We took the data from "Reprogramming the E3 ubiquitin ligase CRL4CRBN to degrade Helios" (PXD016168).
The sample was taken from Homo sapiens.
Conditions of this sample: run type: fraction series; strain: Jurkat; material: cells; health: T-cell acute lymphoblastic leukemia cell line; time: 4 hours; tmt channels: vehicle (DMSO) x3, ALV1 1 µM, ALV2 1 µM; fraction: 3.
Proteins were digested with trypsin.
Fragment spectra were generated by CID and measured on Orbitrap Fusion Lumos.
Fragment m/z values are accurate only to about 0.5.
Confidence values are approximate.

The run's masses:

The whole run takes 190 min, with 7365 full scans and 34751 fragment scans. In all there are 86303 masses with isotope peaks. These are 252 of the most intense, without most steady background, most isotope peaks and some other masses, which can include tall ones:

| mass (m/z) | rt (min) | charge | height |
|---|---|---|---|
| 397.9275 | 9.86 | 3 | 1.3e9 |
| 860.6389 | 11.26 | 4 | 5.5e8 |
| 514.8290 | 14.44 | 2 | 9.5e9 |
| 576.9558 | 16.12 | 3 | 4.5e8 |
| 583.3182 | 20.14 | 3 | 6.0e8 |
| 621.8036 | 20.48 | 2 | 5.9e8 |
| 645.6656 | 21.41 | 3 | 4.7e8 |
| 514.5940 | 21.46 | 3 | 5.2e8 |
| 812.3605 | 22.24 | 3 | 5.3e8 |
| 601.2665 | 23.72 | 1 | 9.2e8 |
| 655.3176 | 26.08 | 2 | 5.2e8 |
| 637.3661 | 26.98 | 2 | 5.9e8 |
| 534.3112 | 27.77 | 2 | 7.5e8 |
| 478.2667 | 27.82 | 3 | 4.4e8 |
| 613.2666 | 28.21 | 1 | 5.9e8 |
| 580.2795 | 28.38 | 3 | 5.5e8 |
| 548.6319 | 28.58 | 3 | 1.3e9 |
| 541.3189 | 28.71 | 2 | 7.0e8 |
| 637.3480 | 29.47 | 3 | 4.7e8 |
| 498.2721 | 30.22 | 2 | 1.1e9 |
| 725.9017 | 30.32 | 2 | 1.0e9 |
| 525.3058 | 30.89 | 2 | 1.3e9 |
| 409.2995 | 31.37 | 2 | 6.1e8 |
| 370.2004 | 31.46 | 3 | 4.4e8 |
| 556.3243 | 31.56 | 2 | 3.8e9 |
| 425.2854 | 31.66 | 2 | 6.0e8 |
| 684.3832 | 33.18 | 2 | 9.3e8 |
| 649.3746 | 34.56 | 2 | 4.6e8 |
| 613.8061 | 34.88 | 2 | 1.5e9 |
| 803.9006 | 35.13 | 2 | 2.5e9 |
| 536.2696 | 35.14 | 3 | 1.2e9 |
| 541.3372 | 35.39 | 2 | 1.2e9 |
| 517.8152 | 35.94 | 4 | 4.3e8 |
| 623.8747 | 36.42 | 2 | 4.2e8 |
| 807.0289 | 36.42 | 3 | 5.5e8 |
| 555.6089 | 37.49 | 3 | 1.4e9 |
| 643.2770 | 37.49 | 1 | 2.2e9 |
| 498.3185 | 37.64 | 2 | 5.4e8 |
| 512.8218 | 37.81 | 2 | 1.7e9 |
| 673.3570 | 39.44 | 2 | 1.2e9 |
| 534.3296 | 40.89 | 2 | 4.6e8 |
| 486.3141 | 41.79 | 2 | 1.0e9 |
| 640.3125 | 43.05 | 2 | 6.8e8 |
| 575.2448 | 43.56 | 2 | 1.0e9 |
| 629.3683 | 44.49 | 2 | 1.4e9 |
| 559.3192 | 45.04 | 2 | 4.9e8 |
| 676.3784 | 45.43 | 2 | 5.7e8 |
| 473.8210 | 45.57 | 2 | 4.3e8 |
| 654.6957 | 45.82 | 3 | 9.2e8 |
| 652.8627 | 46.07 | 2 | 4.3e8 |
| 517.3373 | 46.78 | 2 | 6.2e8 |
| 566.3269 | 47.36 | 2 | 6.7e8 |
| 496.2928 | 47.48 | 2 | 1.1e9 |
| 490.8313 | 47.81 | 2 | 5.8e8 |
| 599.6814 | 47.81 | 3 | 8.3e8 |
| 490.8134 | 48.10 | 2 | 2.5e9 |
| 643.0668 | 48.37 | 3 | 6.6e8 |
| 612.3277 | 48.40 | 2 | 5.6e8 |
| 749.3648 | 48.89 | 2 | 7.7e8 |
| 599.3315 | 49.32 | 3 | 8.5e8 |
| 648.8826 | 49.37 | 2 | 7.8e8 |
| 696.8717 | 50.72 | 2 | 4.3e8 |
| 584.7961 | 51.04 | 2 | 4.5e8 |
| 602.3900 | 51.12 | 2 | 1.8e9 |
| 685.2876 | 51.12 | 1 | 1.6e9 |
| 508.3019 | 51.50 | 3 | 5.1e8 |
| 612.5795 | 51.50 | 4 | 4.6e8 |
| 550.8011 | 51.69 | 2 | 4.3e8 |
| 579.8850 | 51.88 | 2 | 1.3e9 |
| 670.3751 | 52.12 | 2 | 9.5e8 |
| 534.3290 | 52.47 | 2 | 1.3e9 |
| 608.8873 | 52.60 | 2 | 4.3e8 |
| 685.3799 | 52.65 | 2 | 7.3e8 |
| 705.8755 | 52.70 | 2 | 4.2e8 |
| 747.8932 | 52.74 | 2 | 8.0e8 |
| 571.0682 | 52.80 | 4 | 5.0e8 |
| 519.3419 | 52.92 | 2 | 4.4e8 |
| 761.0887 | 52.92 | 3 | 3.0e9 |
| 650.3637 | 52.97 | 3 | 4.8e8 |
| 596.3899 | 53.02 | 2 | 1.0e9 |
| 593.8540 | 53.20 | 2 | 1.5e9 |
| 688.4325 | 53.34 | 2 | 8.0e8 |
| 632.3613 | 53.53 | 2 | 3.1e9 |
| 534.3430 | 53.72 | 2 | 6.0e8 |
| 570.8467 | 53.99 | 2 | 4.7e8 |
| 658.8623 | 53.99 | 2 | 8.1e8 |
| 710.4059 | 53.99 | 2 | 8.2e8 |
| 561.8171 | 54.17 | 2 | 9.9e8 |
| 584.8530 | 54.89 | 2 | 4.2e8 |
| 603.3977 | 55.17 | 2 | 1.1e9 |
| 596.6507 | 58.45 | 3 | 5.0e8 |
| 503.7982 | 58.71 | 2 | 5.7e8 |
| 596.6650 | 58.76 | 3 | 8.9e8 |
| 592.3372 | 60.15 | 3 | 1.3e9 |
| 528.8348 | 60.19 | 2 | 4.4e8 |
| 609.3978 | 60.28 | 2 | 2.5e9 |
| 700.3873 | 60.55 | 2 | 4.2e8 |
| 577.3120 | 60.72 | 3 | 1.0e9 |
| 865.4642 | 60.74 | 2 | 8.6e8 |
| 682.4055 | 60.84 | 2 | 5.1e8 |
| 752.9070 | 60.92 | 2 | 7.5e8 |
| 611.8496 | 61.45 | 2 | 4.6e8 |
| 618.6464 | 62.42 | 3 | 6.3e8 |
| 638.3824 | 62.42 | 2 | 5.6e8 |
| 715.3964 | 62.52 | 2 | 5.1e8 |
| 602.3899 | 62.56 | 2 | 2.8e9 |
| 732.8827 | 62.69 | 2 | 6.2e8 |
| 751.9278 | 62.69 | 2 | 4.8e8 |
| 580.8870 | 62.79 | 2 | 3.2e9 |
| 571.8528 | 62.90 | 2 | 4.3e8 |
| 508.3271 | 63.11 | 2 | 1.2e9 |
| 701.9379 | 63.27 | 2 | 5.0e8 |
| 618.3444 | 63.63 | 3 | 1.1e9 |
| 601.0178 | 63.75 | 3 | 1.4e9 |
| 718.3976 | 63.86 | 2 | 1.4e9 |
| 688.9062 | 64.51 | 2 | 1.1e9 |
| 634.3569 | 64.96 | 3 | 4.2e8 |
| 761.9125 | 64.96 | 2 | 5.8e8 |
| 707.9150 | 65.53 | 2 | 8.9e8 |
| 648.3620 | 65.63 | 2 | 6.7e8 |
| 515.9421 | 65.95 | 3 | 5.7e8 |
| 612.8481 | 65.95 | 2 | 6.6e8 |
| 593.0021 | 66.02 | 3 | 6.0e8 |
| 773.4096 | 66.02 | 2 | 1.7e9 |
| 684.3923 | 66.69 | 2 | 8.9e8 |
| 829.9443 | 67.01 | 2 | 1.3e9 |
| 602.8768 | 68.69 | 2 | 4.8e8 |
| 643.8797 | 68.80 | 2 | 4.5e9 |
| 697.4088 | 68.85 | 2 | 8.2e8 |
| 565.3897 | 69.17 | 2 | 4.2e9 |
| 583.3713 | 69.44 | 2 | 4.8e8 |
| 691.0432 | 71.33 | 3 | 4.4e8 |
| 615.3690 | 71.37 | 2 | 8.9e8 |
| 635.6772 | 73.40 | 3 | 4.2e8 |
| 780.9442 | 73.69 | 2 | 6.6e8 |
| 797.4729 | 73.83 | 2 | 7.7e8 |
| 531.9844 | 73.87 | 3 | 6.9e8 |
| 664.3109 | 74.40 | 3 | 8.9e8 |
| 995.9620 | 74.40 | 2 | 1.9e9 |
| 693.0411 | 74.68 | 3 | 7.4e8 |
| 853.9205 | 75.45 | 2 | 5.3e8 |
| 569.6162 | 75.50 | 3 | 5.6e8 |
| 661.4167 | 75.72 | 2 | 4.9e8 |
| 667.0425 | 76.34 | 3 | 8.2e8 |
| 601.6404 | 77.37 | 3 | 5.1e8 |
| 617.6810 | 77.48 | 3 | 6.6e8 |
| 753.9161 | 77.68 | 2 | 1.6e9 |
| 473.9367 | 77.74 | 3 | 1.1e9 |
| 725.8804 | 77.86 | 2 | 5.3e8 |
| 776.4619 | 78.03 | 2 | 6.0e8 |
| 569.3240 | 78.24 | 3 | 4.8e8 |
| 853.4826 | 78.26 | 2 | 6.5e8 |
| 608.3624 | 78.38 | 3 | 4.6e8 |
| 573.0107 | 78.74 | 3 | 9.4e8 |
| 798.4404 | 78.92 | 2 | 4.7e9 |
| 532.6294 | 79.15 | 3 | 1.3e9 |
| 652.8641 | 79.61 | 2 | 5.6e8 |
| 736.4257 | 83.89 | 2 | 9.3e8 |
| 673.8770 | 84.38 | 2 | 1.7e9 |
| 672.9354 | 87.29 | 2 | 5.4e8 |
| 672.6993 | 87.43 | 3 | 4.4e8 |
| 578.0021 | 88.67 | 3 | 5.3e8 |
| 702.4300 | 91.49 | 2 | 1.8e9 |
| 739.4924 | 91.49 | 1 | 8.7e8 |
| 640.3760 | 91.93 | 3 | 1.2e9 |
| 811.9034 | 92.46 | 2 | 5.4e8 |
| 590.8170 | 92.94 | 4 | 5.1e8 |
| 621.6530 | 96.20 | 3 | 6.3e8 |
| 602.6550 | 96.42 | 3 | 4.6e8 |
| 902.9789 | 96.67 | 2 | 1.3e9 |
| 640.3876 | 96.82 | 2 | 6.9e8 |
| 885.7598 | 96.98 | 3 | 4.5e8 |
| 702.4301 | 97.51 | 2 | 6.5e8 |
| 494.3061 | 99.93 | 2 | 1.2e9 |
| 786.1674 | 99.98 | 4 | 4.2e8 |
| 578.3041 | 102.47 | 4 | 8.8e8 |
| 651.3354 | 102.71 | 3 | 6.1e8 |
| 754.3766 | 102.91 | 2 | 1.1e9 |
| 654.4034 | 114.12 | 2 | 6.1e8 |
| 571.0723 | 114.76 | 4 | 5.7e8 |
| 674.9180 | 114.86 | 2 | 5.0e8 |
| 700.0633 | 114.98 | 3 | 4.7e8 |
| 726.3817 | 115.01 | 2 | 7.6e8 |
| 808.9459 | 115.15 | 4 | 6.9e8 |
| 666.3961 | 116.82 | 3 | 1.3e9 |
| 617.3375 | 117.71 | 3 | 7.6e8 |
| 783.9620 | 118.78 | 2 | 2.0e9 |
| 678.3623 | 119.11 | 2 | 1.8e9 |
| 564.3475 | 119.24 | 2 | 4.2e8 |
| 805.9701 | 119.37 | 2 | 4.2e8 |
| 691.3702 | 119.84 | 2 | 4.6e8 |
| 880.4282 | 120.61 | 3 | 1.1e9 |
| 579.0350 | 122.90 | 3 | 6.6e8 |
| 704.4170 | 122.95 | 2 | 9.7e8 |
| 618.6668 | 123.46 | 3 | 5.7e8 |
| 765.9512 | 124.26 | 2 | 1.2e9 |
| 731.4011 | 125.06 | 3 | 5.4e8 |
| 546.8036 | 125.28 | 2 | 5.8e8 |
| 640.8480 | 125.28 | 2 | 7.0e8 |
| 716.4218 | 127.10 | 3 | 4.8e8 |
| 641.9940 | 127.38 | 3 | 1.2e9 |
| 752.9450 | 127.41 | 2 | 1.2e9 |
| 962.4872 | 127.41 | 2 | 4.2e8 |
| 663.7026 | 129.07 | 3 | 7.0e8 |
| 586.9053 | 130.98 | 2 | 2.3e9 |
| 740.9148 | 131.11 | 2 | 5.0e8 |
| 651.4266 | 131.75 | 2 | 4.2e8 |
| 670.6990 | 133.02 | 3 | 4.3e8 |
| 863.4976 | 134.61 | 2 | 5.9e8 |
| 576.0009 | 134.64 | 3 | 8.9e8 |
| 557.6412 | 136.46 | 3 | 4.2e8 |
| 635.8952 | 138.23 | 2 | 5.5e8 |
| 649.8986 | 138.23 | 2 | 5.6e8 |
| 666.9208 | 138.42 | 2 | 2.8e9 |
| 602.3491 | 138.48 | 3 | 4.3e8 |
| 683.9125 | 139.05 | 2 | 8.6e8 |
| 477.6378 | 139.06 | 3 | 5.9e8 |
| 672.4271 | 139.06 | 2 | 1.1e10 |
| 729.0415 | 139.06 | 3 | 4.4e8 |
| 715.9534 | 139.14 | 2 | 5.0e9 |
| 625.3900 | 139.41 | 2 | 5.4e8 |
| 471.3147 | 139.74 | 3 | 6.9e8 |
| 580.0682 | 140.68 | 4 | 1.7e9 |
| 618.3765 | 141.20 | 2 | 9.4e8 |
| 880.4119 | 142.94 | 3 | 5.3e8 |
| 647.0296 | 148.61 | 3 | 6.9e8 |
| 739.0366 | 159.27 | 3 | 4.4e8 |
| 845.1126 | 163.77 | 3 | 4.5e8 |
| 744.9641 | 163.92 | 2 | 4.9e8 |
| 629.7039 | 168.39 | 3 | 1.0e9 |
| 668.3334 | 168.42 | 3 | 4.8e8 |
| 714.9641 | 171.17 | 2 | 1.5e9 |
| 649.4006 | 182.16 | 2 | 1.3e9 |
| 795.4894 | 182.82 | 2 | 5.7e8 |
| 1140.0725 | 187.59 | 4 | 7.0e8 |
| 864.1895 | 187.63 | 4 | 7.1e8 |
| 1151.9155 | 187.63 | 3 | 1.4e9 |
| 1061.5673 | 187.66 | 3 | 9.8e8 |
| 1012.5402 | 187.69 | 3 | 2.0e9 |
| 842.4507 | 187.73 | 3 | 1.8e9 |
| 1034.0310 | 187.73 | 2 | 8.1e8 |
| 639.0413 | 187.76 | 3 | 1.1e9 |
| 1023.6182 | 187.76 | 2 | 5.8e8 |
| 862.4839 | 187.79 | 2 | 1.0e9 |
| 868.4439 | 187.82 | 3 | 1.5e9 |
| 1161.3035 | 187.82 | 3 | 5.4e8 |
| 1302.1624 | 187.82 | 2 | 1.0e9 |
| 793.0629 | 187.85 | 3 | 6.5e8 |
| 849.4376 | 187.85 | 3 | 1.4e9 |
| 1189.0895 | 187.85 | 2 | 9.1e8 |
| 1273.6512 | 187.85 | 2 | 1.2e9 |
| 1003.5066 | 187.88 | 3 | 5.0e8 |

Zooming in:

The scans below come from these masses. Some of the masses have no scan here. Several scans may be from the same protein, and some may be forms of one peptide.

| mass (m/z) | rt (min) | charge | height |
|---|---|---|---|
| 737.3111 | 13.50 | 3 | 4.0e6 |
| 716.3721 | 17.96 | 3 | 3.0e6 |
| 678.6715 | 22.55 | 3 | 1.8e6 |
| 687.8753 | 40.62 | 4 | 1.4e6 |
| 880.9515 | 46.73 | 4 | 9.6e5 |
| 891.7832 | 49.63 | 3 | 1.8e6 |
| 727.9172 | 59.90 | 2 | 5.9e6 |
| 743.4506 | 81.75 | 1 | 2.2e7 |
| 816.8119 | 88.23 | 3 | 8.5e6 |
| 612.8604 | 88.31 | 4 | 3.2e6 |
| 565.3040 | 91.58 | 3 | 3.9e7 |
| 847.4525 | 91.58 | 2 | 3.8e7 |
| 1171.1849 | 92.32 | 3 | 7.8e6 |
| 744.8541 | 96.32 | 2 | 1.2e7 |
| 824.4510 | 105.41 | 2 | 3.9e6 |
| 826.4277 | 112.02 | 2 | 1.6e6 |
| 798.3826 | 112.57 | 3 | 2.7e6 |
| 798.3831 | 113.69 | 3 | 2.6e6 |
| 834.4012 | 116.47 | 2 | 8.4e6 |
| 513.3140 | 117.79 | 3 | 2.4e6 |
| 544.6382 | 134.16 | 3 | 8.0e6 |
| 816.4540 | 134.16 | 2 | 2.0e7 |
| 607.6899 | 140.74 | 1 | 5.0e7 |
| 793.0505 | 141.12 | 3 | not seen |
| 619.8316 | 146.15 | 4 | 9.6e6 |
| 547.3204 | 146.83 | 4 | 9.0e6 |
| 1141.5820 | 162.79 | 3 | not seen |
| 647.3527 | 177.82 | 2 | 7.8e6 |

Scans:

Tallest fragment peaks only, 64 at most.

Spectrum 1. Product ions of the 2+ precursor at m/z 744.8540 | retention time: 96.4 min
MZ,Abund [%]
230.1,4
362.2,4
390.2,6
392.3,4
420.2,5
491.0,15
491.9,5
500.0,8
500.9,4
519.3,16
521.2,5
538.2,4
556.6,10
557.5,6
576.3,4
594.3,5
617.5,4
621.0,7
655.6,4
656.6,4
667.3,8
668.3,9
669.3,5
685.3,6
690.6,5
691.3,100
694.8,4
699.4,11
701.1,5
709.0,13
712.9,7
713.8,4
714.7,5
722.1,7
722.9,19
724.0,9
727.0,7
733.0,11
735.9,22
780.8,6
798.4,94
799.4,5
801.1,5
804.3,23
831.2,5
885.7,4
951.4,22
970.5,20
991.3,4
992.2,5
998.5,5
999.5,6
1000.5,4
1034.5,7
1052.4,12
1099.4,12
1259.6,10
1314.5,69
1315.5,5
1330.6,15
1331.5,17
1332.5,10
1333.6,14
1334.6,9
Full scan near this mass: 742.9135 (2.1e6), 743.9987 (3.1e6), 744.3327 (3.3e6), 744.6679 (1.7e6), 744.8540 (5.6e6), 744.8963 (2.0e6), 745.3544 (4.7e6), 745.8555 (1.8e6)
Ranked matches:
#1 [+229.1629]-C[+57.0215]EGDIFTFDR - 0.99
From: Protein capicua homolog (CIC, Q96RK0)
Peak identities: 362.2 [a1], 390.2 [b1], 420.2 [y3-NH3], 519.3 [b2], 521.2 [y4-NH3], 538.2 [y4], 576.3 [b3], 667.3 [y5-H2O], 668.3 [y5-NH3], 685.3 [y5], 691.3 [b4], 735.9 [prec-H2O++], 798.4 [y6], 799.4 [y6 M+1], 804.3 [b5], 951.4 [b6], 970.5 [y8], 1034.5 [b7-H2O], 1052.4 [b7], 1099.4 [y9], 1314.5 [b9], 1315.5 [b9 M+1]

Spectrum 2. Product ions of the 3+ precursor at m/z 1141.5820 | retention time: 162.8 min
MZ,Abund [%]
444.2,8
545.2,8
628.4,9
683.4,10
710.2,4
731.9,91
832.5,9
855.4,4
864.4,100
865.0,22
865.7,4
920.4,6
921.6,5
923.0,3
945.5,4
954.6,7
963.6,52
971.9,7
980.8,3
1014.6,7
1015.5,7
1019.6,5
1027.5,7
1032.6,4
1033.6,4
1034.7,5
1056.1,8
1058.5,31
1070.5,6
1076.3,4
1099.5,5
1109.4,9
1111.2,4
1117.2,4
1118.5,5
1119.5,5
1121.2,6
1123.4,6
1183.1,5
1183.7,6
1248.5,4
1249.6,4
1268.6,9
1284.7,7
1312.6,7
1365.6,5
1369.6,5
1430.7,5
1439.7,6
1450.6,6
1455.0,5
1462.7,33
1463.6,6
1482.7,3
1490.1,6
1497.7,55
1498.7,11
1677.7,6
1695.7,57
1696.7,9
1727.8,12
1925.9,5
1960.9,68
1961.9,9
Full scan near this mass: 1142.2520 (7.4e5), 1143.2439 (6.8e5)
Ranked matches:
#1 [+229.1629]-EPTAPESELEGQPTPPAPPPLPETWTPTAR - 0.99
From: Protein capicua homolog (CIC, Q96RK0)
Peak identities: 444.2 [y4], 545.2 [y5], 628.4 [b4], 683.4 [y12++], 731.9 [y13++], 832.5 [y7], 855.4 [y16-H2O++], 864.4 [y16++], 945.5 [b16++], 954.6 [y18-H2O++], 963.6 [y18++], 971.9 [b17-H2O++], 980.8 [b17++], 1027.5 [y19++], 1056.1 [y20++], 1058.5 [y9], 1070.5 [b8], 1183.1 [b21++], 1268.6 [y11], 1312.6 [b10], 1365.6 [y12], 1369.6 [b11], 1430.7 [b25-H2O++], 1439.7 [b25++], 1462.7 [y13], 1463.6 [y13 M+1], 1490.1 [b26++], 1497.7 [b12], 1498.7 [b12 M+1], 1677.7 [b14-H2O], 1695.7 [b14], 1696.7 [b14 M+1], 1727.8 [y16], 1925.9 [y18], 1960.9 [b17], 1961.9 [b17 M+1]

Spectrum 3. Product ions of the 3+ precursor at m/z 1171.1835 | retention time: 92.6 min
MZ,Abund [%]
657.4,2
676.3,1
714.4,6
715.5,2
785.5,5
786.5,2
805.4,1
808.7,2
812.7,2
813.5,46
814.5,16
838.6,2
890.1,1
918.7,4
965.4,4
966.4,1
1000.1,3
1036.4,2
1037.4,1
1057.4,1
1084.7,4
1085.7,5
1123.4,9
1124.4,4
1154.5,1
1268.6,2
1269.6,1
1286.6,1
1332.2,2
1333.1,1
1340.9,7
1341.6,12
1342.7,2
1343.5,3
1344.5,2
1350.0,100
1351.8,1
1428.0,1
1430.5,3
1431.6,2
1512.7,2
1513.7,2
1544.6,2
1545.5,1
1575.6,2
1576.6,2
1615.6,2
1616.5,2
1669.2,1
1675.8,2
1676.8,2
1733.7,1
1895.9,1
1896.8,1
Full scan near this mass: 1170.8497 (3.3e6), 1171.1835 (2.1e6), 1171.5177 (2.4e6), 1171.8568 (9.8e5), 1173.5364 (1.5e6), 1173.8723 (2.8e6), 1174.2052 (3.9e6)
Ranked matches:
#1 [+229.1629]-AGLGEGVPPGNYGN[+0.9840]YGYANSGYSAC[+57.0215]EEENER - 0.45
#2 [+229.1629]-AGLGEGVPPGNYGNYGYANSGYSAC[+57.0215]EEENER with an M+1 precursor - 0.15
#3 [+229.1629]-AGLGEGVPPGNYGNYGYAN[+0.9840]SGYSAC[+57.0215]EEENER - 0.15
#4 [+229.1629]-AGLGEGVPPGN[+0.9840]YGNYGYANSGYSAC[+57.0215]EEENER - 0.15
From: BET1 homolog (BET1, O15155)
Peak identities for the leading candidate: 657.4 [b5], 714.4 [b6], 715.5 [b6 M+1], 785.5 [a7], 813.5 [b7], 814.5 [b7 M+1], 918.7 [y16++], 965.4 [y7], 966.4 [y7 M+1], 1000.1 [y17++], 1036.4 [y8], 1037.4 [y8 M+1], 1123.4 [y9], 1124.4 [y9 M+1], 1341.6 [b12 or y24-NH3++], 1343.5 [y11], 1344.5 [y11 M+1], 1350.0 [y24++], 1430.5 [y12], 1431.6 [y12 M+1], 1544.6 [y13], 1545.5 [y13 M+1], 1615.6 [y14], 1616.5 [y14 M+1]

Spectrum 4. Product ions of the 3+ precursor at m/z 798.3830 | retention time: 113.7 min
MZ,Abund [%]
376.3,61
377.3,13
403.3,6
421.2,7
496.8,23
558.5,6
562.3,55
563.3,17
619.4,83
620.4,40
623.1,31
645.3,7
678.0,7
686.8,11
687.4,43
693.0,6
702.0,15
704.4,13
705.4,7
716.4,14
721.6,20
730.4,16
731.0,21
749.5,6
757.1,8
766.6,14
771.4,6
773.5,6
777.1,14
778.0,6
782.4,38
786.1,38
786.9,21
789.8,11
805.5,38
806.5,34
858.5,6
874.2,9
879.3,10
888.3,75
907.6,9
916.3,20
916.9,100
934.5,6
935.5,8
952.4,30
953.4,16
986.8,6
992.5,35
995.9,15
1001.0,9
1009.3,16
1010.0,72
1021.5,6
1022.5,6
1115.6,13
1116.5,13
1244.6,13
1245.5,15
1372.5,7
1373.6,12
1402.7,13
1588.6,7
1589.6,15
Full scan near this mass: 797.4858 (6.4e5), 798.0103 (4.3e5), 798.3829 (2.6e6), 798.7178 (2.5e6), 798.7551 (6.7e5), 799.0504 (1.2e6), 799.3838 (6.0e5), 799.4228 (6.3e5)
Ranked matches:
#1 [+229.1629]-TNM[+15.9949]QTMYEQSEWGWK[+229.1629] - 0.65
#2 [+229.1629]-TNMQTM[+15.9949]YEQSEWGWK[+229.1629] - 0.30
From: N-alpha-acetyltransferase 40 (NAA40, Q86UY6)
Peak identities for the leading candidate: 376.3 [y1], 377.3 [y1 M+1], 403.3 [y4++], 558.5 [b7++], 562.3 [y2], 563.3 [y2 M+1], 619.4 [y3], 620.4 [y3 M+1], 623.1 [b8++], 678.0 [b9-H2O++], 686.8 [b9++], 721.6 [y9++ or b10-H2O++], 730.4 [b10++], 805.5 [y4], 879.3 [b12-H2O++ or b12-NH3++], 888.3 [b12++], 907.6 [b13-H2O++], 916.3 [b13++], 934.5 [y5], 935.5 [b6-NH3], 952.4 [b6], 953.4 [b6 M+1], 1009.3 [b14++], 1021.5 [y6], 1115.6 [b7], 1244.6 [b8], 1372.5 [b9], 1588.6 [b11]

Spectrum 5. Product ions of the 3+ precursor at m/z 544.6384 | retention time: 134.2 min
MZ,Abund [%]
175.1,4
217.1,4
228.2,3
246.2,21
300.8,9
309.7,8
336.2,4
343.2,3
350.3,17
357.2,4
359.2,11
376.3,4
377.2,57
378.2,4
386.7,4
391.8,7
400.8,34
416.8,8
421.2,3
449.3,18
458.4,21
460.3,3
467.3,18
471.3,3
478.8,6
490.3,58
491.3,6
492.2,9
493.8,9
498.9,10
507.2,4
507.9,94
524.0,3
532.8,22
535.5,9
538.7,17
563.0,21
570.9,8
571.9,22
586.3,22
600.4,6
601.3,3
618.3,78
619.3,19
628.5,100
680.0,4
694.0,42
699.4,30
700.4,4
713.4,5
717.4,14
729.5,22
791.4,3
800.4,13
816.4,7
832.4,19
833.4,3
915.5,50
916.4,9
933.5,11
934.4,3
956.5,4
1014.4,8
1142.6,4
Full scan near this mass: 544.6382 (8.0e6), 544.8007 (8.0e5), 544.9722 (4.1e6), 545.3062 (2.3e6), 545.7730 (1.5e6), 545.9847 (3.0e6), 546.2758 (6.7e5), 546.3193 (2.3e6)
Ranked matches:
#1 [+229.1629]-LQDLTDVQIMAR - 0.99
From: SLAIN motif-containing protein 1 (SLAIN1, Q8ND83)
Peak identities: 175.1 [y1], 228.2 [y2-H2O], 246.2 [y2], 309.7 [y5++], 343.2 [b1], 350.3 [b4++ or y6-H2O++], 359.2 [y6++], 377.2 [y3], 378.2 [y3 M+1], 400.8 [b5++], 416.8 [y7++], 449.3 [b6-H2O++], 458.4 [b6++ or y8-H2O++], 467.3 [y8++], 471.3 [b2], 490.3 [y4], 491.3 [y4 M+1], 498.9 [b7-H2O++], 507.9 [b7++], 524.0 [y9++], 538.7 [prec-H2O+++], 563.0 [b8-H2O++], 571.9 [b8++], 586.3 [b3], 600.4 [y5-H2O], 618.3 [y5], 619.3 [y5 M+1], 628.5 [b9++], 694.0 [b10++], 699.4 [b4], 717.4 [y6], 729.5 [b11++], 800.4 [b5], 832.4 [y7], 833.4 [y7 M+1], 915.5 [b6], 916.4 [b6 M+1], 933.5 [y8], 934.4 [y8 M+1], 1014.4 [b7], 1142.6 [b8]

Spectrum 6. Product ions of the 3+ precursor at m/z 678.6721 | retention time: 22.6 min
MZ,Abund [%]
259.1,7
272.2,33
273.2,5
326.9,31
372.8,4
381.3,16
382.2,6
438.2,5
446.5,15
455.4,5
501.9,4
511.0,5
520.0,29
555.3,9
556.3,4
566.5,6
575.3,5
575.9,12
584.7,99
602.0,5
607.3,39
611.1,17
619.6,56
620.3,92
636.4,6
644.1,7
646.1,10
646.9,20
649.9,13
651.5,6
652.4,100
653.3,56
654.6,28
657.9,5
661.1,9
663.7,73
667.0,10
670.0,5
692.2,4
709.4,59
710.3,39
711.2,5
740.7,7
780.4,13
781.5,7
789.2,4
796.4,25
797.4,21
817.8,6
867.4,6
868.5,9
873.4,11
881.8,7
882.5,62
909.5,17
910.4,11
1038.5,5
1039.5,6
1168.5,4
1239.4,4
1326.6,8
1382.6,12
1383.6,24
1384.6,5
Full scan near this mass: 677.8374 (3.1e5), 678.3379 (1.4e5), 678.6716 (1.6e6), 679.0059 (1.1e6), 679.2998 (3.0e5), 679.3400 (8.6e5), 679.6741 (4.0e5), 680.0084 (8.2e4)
Ranked matches:
#1 [+229.1629]-GPPPTTEEEASGPPGEPR - 0.99
From: Protein capicua homolog (CIC, Q96RK0)
Peak identities: 259.1 [a1], 272.2 [y2], 326.9 [y6++], 520.0 [b8++], 555.3 [y5], 575.3 [b9-H2O++], 584.7 [b9++], 619.6 [b10++], 652.4 [y6], 653.3 [y6 M+1], 654.6 [b11-H2O++], 663.7 [b11++], 709.4 [y7], 780.4 [b6], 781.5 [b6 M+1], 796.4 [y8], 867.4 [y9], 873.4 [b16-H2O++ or b16-NH3++], 881.8 [b16++], 909.5 [b7], 910.4 [b7 M+1], 1038.5 [b8], 1382.6 [b12]

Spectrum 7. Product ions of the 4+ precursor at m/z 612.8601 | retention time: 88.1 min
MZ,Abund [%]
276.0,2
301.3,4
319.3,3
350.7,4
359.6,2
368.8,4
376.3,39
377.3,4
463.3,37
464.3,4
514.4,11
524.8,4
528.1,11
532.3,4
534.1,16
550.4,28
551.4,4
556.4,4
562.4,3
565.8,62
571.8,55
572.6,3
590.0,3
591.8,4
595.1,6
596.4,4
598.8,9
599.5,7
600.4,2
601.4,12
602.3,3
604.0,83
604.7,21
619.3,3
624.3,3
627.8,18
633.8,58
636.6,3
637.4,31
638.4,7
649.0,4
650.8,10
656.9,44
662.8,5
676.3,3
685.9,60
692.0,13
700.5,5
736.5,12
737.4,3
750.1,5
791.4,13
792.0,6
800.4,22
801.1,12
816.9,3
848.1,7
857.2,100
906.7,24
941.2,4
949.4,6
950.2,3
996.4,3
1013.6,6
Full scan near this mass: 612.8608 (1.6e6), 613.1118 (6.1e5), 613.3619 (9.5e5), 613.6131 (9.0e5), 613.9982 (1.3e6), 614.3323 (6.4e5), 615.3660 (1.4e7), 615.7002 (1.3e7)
Ranked matches:
#1 [+229.1629]-K[+229.1629]PLIQEESDTIVSSSK[+229.1629] - 0.98
From: Nucleosome-remodeling factor subunit BPTF (BPTF, Q12830)
Peak identities: 376.3 [y1], 377.3 [y1 M+1], 463.3 [y2], 464.3 [y2 M+1], 532.3 [y3-H2O], 550.4 [y3], 551.4 [y3 M+1], 619.3 [y4-H2O], 637.4 [y4], 638.4 [y4 M+1], 649.0 [b7++], 736.5 [y5], 737.4 [y5 M+1], 750.1 [b9++], 791.4 [b10-H2O++], 800.4 [b10++], 857.2 [b11++], 906.7 [b12++]

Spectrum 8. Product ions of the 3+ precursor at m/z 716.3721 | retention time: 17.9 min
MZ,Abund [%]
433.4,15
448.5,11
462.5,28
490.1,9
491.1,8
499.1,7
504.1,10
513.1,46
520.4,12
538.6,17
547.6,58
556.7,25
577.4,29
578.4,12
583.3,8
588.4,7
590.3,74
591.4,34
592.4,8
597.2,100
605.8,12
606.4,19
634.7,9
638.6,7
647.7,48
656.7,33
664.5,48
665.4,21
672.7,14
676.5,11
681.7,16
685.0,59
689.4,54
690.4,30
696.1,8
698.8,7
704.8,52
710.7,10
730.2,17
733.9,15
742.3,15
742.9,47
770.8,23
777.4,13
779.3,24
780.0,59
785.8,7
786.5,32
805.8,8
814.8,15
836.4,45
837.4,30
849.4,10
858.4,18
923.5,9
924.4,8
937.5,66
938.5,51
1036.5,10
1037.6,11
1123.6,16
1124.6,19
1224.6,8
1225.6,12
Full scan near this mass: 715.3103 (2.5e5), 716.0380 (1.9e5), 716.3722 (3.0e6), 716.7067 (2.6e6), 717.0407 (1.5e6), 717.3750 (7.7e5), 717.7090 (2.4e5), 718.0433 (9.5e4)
Ranked matches:
#1 [+229.1629]-STGDVPHTSVTGDSGSGK[+229.1629] - 0.99
From: Ubiquitin carboxyl-terminal hydrolase 8 (USP8, P40818)
Peak identities: 433.4 [y2], 462.5 [b7++], 513.1 [b8++], 520.4 [y3], 577.4 [y4], 578.4 [y4 M+1], 590.3 [b4], 591.4 [b4 M+1], 605.8 [b10++], 656.7 [b11++], 664.5 [y5], 665.4 [y5 M+1], 685.0 [b12++], 689.4 [b5], 690.4 [b5 M+1], 710.7 [prec-H2O+++], 730.2 [y13++], 742.3 [b13++], 779.3 [y6 or y14++], 785.8 [b14++], 786.5 [b6], 836.4 [y7], 837.4 [y7 M+1], 858.4 [b16++], 923.5 [b7], 937.5 [y8], 1036.5 [y9], 1123.6 [y10], 1224.6 [y11]

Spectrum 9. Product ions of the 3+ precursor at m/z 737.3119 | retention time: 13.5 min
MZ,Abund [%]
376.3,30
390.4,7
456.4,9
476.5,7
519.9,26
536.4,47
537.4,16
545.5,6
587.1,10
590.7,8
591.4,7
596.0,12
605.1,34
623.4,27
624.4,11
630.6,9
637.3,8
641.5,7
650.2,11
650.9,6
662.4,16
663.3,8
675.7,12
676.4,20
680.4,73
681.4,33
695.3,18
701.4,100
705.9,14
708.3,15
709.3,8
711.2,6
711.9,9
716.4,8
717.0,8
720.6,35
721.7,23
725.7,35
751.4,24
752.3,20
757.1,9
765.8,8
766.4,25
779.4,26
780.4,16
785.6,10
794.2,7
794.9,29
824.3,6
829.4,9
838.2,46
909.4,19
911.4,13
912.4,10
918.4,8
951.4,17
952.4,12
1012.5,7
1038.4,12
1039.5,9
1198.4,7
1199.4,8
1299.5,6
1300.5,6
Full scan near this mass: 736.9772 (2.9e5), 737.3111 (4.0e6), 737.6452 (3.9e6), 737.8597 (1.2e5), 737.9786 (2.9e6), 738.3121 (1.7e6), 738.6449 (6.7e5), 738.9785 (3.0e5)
Ranked matches:
#1 [+229.1629]-C[+57.0215]SC[+57.0215]AAGDSC[+57.0215]TC[+57.0215]AGSC[+57.0215]K[+229.1629] - 0.99
From: Metallothionein-2 (MT2A, P02795)
Peak identities: 376.3 [y1], 456.4 [y6++], 519.9 [b8++], 536.4 [y2], 537.4 [y2 M+1], 587.1 [y8++], 590.7 [b9-H2O++], 623.4 [y3], 624.4 [y3 M+1], 630.6 [y9++], 637.3 [b3], 641.5 [b10-H2O++], 650.2 [b10++], 662.4 [y4-H2O], 663.3 [y4-H2O M+1], 680.4 [y4], 681.4 [y4 M+1], 708.3 [b4], 709.3 [b4 M+1], 716.4 [y11++], 751.4 [y5], 765.8 [b12++], 779.4 [b5], 780.4 [b5 M+1], 794.2 [b13++], 838.2 [b14++], 911.4 [y6], 912.4 [y6 M+1], 951.4 [b7], 952.4 [b7 M+1], 1012.5 [y7], 1038.4 [b8], 1039.5 [b8 M+1], 1198.4 [b9], 1299.5 [b10], 1300.5 [b10 M+1]

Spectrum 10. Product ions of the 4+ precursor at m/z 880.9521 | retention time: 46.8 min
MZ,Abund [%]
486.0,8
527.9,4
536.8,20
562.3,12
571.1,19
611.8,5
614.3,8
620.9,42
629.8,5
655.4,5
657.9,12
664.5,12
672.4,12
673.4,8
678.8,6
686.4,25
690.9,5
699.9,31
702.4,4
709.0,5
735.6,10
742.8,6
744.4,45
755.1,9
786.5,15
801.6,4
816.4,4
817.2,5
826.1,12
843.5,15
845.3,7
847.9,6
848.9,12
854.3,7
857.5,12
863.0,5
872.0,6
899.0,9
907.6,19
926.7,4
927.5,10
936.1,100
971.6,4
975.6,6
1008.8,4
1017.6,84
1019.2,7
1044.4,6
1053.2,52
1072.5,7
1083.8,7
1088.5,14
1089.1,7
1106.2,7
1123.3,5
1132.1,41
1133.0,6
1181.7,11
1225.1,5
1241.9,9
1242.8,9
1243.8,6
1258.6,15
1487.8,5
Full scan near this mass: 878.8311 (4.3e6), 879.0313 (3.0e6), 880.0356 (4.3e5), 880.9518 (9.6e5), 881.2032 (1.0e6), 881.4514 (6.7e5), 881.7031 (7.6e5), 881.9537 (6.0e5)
Ranked matches:
#1 [+229.1629]-QTNVGQNTSVSAAYGQNSLGSSGLSQQHNK[+229.1629] - 0.99
From: Mastermind-like protein 1 (MAML1, Q92585)
Peak identities: 486.0 [y6++], 536.8 [b8++], 571.1 [y8++], 655.4 [b4-NH3], 657.9 [y10++], 672.4 [b4], 686.4 [y11++], 744.4 [b13++], 755.1 [y20+++ or y4], 786.5 [y13++], 826.1 [b14++], 843.5 [y14++], 854.3 [b15++], 857.5 [b6], 907.6 [y15++], 936.1 [y16++], 971.6 [b7], 975.6 [b17++], 1017.6 [y17++], 1019.2 [b18++], 1053.2 [y18++], 1072.5 [b8], 1083.8 [y7], 1088.5 [y19++], 1132.1 [y20++], 1181.7 [y21++], 1225.1 [y22++], 1258.6 [b10], 1487.8 [b13]

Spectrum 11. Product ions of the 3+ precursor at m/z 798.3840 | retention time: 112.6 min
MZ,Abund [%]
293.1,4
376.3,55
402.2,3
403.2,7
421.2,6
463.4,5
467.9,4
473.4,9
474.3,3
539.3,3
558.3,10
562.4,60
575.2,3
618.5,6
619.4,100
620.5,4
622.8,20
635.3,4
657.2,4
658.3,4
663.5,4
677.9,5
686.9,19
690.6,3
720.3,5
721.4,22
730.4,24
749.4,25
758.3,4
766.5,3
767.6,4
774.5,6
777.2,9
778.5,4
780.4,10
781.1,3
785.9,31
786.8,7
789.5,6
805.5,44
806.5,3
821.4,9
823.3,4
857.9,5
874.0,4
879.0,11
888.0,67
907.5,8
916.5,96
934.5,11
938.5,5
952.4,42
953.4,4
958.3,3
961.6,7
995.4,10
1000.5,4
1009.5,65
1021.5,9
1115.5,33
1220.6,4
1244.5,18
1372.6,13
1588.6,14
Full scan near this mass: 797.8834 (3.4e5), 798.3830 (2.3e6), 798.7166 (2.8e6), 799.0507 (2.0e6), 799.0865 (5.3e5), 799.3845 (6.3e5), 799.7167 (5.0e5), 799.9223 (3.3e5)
Ranked matches:
#1 [+229.1629]-TNM[+15.9949]QTMYEQSEWGWK[+229.1629] - 0.99
From: N-alpha-acetyltransferase 40 (NAA40, Q86UY6)
Peak identities: 376.3 [y1], 403.2 [y4++], 467.9 [y5++], 558.3 [b7++], 562.4 [y2], 619.4 [y3], 620.5 [y3 M+1], 622.8 [b8++], 677.9 [b9-H2O++], 686.9 [b9++], 720.3 [b4], 721.4 [y9++ or b10-H2O++], 730.4 [b10++], 785.9 [b11-H2O++], 805.5 [y4], 806.5 [y4 M+1], 821.4 [b5], 879.0 [b12-H2O++], 888.0 [b12++], 907.5 [b13-H2O++], 916.5 [b13++], 934.5 [y5], 952.4 [b6], 953.4 [b6 M+1], 1000.5 [b14-H2O++], 1009.5 [b14++], 1021.5 [y6], 1115.5 [b7], 1244.5 [b8], 1372.6 [b9], 1588.6 [b11]

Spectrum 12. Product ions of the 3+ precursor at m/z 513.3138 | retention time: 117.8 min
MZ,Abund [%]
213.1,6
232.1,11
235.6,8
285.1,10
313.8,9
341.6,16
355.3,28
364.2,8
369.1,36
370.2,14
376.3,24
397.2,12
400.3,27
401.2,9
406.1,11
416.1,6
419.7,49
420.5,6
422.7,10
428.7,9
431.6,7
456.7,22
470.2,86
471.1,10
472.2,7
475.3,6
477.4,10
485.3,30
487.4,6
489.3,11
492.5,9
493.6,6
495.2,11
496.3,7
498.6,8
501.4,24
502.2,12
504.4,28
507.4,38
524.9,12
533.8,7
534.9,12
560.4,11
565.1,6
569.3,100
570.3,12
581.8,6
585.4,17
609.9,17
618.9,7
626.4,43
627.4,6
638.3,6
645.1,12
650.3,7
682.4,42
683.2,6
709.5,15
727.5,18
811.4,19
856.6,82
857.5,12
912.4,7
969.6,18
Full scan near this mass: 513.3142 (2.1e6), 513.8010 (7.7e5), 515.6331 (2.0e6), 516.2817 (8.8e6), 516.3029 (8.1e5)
Ranked matches:
#1 [+229.1629]-GILLTEIVTHGR - 0.99
From: Tyrosine-protein kinase Lck (LCK, P06239)
Peak identities: 232.1 [y2], 235.6 [y4++], 285.1 [y5++], 341.6 [y6++], 369.1 [y3], 397.2 [y7-H2O++], 400.3 [b2], 401.2 [b2 M+1], 406.1 [y7++], 419.7 [b6-H2O++], 456.7 [y8++], 470.2 [y4], 471.1 [y4 M+1], 485.3 [a3 or b7++], 504.4 [y9-H2O++], 507.4 [prec-H2O+++], 534.9 [b8++], 569.3 [y5], 570.3 [y5 M+1], 585.4 [b9++], 626.4 [b4 or y11++], 645.1 [b10-H2O++], 682.4 [y6 or b11++], 709.5 [b5-H2O], 727.5 [b5], 811.4 [y7], 856.6 [b6], 857.5 [b6 M+1], 912.4 [y8], 969.6 [b7]

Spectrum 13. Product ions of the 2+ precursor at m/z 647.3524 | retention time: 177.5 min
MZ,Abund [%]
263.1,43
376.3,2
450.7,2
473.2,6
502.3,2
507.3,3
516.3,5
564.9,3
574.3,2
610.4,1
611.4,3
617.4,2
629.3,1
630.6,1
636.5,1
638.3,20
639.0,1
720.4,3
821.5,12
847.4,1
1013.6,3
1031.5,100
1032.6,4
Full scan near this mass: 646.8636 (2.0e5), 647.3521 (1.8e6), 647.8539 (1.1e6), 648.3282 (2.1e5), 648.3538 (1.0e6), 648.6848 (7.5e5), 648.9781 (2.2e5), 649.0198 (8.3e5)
Ranked matches:
#1 [+229.1629]-ETLM[+15.9949]TPIPF - 0.99
From: TBC1 domain family member 5 (TBC1D5, Q92609)
Peak identities: 263.1 [y2], 376.3 [y3], 473.2 [y4], 638.3 [prec-H2O++], 720.4 [b4], 821.5 [b5], 1013.6 [b7-H2O], 1031.5 [b7], 1032.6 [b7 M+1]

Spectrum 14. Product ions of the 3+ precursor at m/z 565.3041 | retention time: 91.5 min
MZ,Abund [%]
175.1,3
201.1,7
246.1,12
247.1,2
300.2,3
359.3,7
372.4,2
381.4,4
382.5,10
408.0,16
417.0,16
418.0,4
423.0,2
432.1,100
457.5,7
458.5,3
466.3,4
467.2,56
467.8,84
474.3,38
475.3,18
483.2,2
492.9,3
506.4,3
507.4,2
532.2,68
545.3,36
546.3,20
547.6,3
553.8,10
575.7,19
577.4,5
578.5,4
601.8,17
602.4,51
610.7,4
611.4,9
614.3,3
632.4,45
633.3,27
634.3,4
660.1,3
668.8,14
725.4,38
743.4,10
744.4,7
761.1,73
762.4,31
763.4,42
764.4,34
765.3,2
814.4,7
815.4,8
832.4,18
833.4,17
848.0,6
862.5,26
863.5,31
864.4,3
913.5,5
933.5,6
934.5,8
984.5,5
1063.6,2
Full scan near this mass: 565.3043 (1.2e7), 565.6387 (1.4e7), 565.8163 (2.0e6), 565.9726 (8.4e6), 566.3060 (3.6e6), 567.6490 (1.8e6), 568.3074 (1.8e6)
Ranked matches:
#1 [+229.1629]-YLAGEVAESADIAR - 0.99
From: SAC3 domain-containing protein 1 (SAC3D1, A6NKF1)
Peak identities: 175.1 [y1], 246.1 [y2], 359.3 [y3], 381.4 [y7++], 382.5 [b5++], 408.0 [y8-H2O++], 417.0 [y8++], 466.3 [y9++], 467.2 [b7++], 474.3 [y4], 506.4 [b2], 532.2 [b8++], 545.3 [y5], 575.7 [b9++], 577.4 [b3], 601.8 [b10-H2O++], 614.3 [y6-H2O], 632.4 [y6], 668.8 [b11++], 743.4 [y7-H2O], 763.4 [b5], 814.4 [y8-H2O], 815.4 [y8-NH3], 832.4 [y8], 862.5 [b6], 913.5 [y9-H2O], 933.5 [b7]

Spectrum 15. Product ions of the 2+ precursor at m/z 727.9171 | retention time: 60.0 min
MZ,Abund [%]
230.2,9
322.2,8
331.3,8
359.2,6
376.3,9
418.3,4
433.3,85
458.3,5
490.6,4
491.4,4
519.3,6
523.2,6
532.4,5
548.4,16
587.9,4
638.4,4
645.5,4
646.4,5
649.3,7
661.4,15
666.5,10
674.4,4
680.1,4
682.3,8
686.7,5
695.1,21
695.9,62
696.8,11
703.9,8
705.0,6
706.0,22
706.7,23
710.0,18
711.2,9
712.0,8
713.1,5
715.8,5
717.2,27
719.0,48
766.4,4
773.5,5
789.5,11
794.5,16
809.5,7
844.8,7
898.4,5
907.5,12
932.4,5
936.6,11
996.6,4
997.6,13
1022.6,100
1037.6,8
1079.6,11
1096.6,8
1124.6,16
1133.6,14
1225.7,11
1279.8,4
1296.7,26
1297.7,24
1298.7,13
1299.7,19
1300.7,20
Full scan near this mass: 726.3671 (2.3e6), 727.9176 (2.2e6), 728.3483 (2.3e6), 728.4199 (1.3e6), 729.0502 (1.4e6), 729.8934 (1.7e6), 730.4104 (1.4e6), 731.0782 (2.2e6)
Ranked matches:
#1 [+229.1629]-TSTFQIN[+0.9840]GK[+229.1629] - 0.99
From: Nucleosome-remodeling factor subunit BPTF (BPTF, Q12830)
Peak identities: 331.3 [b1], 376.3 [y1], 418.3 [b2], 433.3 [y2], 491.4 [a3], 519.3 [b3], 548.4 [y3], 638.4 [a4], 649.3 [b4-NH3], 661.4 [y4], 666.5 [b4], 719.0 [prec-H2O++], 766.4 [a5], 789.5 [y5], 794.5 [b5], 907.5 [b6], 936.6 [y6], 1022.6 [b7], 1037.6 [y7], 1079.6 [b8], 1124.6 [y8]

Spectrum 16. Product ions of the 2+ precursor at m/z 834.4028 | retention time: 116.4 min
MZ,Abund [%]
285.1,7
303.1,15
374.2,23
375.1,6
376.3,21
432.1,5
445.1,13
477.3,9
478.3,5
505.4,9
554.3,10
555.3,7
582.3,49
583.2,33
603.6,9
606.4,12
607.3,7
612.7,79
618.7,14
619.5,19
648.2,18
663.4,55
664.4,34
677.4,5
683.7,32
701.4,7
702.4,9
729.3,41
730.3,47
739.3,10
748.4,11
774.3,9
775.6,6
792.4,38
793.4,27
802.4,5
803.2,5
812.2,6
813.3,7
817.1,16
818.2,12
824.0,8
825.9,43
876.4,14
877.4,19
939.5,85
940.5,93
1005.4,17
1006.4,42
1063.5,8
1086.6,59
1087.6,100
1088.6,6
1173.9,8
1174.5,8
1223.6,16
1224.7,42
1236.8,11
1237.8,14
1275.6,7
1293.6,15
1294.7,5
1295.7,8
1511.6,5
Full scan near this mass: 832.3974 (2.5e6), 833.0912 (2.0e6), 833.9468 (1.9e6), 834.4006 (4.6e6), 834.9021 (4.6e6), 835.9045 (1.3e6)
Ranked matches:
#1 [+42.0106]-MEAAHFFEGTEK[+229.1629] - 0.99
From: S-adenosylmethionine decarboxylase proenzyme (AMD1, P17707)
Peak identities: 285.1 [b2-H2O], 303.1 [b2], 374.2 [b3], 375.1 [b3 M+1], 376.3 [y1], 445.1 [b4], 505.4 [y2], 554.3 [a5], 582.3 [b5], 606.4 [y3], 612.7 [y8++], 648.2 [y9++], 663.4 [y4], 683.7 [y10++], 701.4 [a6], 729.3 [b6], 748.4 [y11++], 774.3 [y5-H2O], 792.4 [y5], 876.4 [b7], 939.5 [y6], 1005.4 [b8], 1086.6 [y7], 1223.6 [y8], 1275.6 [b11-NH3]

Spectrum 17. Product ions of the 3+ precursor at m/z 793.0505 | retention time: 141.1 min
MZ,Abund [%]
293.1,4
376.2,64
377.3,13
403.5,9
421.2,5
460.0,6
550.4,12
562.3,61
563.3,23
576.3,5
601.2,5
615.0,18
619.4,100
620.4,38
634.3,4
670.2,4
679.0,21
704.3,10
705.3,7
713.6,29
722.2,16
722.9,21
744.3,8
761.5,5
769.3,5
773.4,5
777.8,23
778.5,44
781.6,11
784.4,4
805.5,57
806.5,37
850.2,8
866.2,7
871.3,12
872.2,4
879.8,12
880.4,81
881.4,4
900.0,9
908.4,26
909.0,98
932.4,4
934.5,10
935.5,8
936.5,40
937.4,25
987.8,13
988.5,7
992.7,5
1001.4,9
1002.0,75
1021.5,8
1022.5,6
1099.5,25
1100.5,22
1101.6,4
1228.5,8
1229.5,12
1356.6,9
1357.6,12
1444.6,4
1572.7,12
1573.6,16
Compared with scan 11, this peptide measures about 16.00 Da lighter. The peaks in common include scan 11's y1, y2, y3, y4, y5 and y6. Shifted by that mass, divided by the ion's charge: scan 11's b4 to 704.3, b6 to 936.5, b7 to 1099.5, b7++ to 550.4, b8 to 1228.5.
Ranked matches:
#1 [+229.1629]-TNMQTMYEQSEWGWK[+229.1629] - 0.99
From: N-alpha-acetyltransferase 40 (NAA40, Q86UY6)
Peak identities: 376.2 [y1], 377.3 [y1 M+1], 403.5 [y4++ or b5++], 550.4 [b7++], 562.3 [y2], 563.3 [y2 M+1], 576.3 [b3], 615.0 [b8++], 619.4 [y3], 620.4 [y3 M+1], 679.0 [b9++], 704.3 [b4], 713.6 [b10-H2O++], 722.2 [b10++], 777.8 [b11-H2O++ or y10-H2O++], 805.5 [y4], 806.5 [y4 M+1], 879.8 [b12++], 908.4 [b13++], 934.5 [y5], 936.5 [b6], 937.4 [b6 M+1], 1001.4 [b14++], 1021.5 [y6], 1022.5 [y6 M+1], 1099.5 [b7], 1100.5 [b7 M+1], 1228.5 [b8], 1356.6 [b9], 1572.7 [y10 or b11]

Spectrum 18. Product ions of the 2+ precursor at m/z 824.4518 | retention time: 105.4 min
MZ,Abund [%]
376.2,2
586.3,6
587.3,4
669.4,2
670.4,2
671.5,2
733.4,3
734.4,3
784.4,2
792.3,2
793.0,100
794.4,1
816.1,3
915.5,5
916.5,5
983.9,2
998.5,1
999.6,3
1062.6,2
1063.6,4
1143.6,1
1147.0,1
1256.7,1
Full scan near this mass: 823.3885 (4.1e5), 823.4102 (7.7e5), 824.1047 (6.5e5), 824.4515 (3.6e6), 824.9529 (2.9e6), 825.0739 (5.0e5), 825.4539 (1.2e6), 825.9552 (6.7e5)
Compared with scan 5, this peptide measures about 16.00 Da heavier. Shared peaks include that scan's b3 and b6. Moved by the same mass: that scan's y6 to 733.4.
Ranked matches:
#1 [+229.1629]-LQDLTDVQIM[+15.9949]AR - 0.60
From: SLAIN motif-containing protein 1 (SLAIN1, Q8ND83), if the peptide is right
Peak identities: 586.3 [b3], 733.4 [y6], 915.5 [b6], 1062.6 [y9]

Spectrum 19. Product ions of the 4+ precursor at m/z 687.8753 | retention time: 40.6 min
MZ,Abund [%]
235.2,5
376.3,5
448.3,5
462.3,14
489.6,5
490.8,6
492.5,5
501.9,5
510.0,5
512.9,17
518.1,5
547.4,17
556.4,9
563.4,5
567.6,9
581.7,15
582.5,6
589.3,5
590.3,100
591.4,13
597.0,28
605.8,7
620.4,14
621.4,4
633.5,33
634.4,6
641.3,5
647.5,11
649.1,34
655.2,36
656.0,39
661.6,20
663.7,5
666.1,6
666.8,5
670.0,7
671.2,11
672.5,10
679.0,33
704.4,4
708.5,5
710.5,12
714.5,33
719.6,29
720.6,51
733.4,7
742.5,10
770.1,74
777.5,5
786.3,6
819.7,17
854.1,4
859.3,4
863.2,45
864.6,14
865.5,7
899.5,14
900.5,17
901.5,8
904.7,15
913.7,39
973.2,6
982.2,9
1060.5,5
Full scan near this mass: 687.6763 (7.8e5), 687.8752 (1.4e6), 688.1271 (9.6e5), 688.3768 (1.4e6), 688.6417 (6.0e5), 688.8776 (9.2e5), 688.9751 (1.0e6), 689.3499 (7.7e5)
Against scan 8, the neutral mass is about 601.38 Da heavier. Shared peaks include that scan's b4, b7++, b8++, b10++ and b13++.
Ranked matches:
#1 [+229.1629]-STGDVPHTSVTGDSGSGK[+229.1629]PFK[+229.1629] - 0.99
From: Ubiquitin carboxyl-terminal hydrolase 8 (USP8, P40818)
Peak identities: 376.3 [y1], 462.3 [b7++], 512.9 [b8++], 518.1 [y5++], 556.4 [b9++], 590.3 [b4], 591.4 [b4 M+1], 597.0 [b10-H2O++], 605.8 [b10++], 620.4 [y3], 621.4 [y3 M+1], 633.5 [y8++], 647.5 [b11-H2O++], 655.2 [y15+++], 656.0 [b11++], 671.2 [b5-H2O], 710.5 [y10-H2O++ or b18+++], 719.6 [y10++], 720.6 [y17+++], 742.5 [b13++], 770.1 [y11++], 819.7 [y12++], 863.2 [y13++], 904.7 [y14-H2O++], 913.7 [y14++], 982.2 [y15++]

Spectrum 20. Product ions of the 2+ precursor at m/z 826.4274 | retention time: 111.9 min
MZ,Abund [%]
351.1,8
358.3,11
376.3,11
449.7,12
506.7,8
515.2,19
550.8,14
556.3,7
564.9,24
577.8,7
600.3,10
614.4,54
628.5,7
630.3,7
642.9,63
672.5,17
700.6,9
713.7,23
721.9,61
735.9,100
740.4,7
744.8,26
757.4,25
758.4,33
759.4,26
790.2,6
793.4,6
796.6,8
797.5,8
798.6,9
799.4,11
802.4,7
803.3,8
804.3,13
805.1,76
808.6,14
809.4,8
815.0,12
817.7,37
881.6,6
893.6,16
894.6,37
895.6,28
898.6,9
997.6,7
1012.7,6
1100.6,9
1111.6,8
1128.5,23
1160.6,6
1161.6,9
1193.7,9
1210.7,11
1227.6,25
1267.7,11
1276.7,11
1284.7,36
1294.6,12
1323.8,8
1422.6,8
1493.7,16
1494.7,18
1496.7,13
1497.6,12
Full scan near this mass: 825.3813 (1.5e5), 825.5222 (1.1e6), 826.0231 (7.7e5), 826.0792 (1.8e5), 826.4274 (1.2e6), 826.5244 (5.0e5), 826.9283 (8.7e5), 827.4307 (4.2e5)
Ranked matches:
#1 [+229.1629]-QTGRPEMVVGWY - 0.99
From: 26S proteasome non-ATPase regulatory subunit 14 (PSMD14, O00487)
Peak identities: 358.3 [b1], 564.9 [b8++], 614.4 [b9++], 642.9 [b10++], 672.5 [b4], 735.9 [b11++], 817.7 [prec-H2O++], 881.6 [b6-NH3], 898.6 [b6], 1012.7 [b7-NH3], 1111.6 [b8-NH3], 1128.5 [b8], 1193.7 [y10], 1210.7 [b9-NH3], 1227.6 [b9], 1267.7 [b10-NH3], 1284.7 [b10], 1294.6 [y11]

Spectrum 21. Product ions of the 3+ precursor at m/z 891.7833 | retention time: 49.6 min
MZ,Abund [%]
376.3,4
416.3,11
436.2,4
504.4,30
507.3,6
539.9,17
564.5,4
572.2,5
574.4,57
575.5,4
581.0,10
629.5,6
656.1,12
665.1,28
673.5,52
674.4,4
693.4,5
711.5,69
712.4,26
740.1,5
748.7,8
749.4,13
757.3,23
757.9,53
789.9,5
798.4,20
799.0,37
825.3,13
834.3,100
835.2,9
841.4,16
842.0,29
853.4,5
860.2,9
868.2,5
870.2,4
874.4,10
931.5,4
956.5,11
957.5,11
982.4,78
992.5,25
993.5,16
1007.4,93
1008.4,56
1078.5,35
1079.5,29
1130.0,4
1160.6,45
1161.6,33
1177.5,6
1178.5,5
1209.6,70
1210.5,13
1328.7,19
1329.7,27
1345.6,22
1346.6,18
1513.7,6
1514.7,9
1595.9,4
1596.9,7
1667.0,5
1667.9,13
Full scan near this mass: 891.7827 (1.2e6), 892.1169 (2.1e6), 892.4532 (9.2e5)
Ranked matches:
#1 [+229.1629]-GEPPTPPSPAPAPAVAPGGSSESSSGR - 0.90
From: Protein capicua homolog (CIC, Q96RK0)
Peak identities: 416.3 [b2], 504.4 [y11++], 539.9 [y12++], 581.0 [b10++ or y13-NH3++], 629.5 [b11++], 665.1 [b12++ or y15-NH3++], 673.5 [y15++], 693.4 [b5-H2O], 711.5 [b5], 712.4 [b5 M+1], 740.1 [b14-H2O++], 757.3 [y17++], 798.4 [b15++], 834.3 [b16++], 841.4 [y19++], 853.4 [y9], 982.4 [y22++], 992.5 [b8], 993.5 [b8 M+1], 1007.4 [y11], 1008.4 [y11 M+1], 1078.5 [y12], 1079.5 [y12 M+1], 1160.6 [b10], 1161.6 [b10 M+1], 1177.5 [y13], 1178.5 [y13 M+1], 1328.7 [b12], 1345.6 [y15], 1346.6 [y15 M+1], 1513.7 [y17], 1595.9 [b15], 1667.0 [b16]

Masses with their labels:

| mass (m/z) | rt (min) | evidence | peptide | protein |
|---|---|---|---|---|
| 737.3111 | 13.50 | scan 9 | [+229.1629]-C[+57.0215]SC[+57.0215]AAGDSC[+57.0215]TC[+57.0215]AGSC[+57.0215]K[+229.1629] | MT2A |
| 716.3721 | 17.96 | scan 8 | [+229.1629]-STGDVPHTSVTGDSGSGK[+229.1629] | USP8 |
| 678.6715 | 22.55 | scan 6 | [+229.1629]-GPPPTTEEEASGPPGEPR | CIC |
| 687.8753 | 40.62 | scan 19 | [+229.1629]-STGDVPHTSVTGDSGSGK[+229.1629]PFK[+229.1629] | USP8 |
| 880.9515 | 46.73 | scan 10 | [+229.1629]-QTNVGQNTSVSAAYGQNSLGSSGLSQQHNK[+229.1629] | MAML1 |
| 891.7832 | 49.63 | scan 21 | [+229.1629]-GEPPTPPSPAPAPAVAPGGSSESSSGR | CIC |
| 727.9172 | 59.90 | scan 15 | [+229.1629]-TSTFQIN[+0.9840]GK[+229.1629] | BPTF |
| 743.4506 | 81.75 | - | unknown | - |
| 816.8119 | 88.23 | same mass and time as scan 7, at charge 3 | [+229.1629]-K[+229.1629]PLIQEESDTIVSSSK[+229.1629] | BPTF |
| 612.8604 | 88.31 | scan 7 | [+229.1629]-K[+229.1629]PLIQEESDTIVSSSK[+229.1629] | BPTF |
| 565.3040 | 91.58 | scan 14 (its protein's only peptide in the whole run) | [+229.1629]-YLAGEVAESADIAR | SAC3D1 (rests on one peptide) |
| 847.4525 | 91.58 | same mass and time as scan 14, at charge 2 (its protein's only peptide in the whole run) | [+229.1629]-YLAGEVAESADIAR | SAC3D1 (rests on one peptide) |
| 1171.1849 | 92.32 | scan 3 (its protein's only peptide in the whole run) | [+229.1629]-AGLGEGVPPGNYGN[+0.9840]YGYANSGYSAC[+57.0215]EEENER (modification uncertain) | BET1 (rests on one peptide) |
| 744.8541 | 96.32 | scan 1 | [+229.1629]-C[+57.0215]EGDIFTFDR | CIC |
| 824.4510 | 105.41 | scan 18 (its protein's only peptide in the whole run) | [+229.1629]-LQDLTDVQIM[+15.9949]AR (uncertain) | SLAIN1, if the peptide is right (rests on one peptide) |
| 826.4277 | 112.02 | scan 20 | [+229.1629]-QTGRPEMVVGWY | PSMD14 |
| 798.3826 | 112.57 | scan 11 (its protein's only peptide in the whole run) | [+229.1629]-TNM[+15.9949]QTMYEQSEWGWK[+229.1629] | NAA40 (rests on one peptide) |
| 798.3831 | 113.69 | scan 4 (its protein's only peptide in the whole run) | [+229.1629]-TNM[+15.9949]QTMYEQSEWGWK[+229.1629] (site uncertain) | NAA40 (rests on one peptide) |
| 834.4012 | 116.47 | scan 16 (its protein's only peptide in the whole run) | [+42.0106]-MEAAHFFEGTEK[+229.1629] | AMD1 (rests on one peptide) |
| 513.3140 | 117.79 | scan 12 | [+229.1629]-GILLTEIVTHGR | LCK |
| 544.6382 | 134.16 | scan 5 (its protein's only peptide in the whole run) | [+229.1629]-LQDLTDVQIMAR | SLAIN1 (rests on one peptide) |
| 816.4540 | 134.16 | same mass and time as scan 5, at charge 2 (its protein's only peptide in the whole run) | [+229.1629]-LQDLTDVQIMAR | SLAIN1 (rests on one peptide) |
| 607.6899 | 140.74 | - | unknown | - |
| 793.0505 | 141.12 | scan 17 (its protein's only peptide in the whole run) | [+229.1629]-TNMQTMYEQSEWGWK[+229.1629] | NAA40 (rests on one peptide) |
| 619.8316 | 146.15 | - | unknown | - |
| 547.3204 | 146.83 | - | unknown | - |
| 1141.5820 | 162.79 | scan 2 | [+229.1629]-EPTAPESELEGQPTPPAPPPLPETWTPTAR | CIC |
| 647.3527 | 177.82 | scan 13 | [+229.1629]-ETLM[+15.9949]TPIPF | TBC1D5 |

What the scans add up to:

- Scans 1, 2, 6 and 21: 4 peptides of Protein capicua homolog (CIC, Q96RK0). These scans cover residues 1031-1048, 2124-2153, 2196-2222 and 2341-2350 of its 2517 residues.
- Scans 7 and 15: 2 peptides of Nucleosome-remodeling factor subunit BPTF (BPTF, Q12830). These scans cover residues 1361-1376 and 1528-1536 of its 3046 residues.
- Scans 8 and 19: 2 peptides of Ubiquitin carboxyl-terminal hydrolase 8 (USP8, P40818). These scans cover residues 584-604 of its 1118 residues.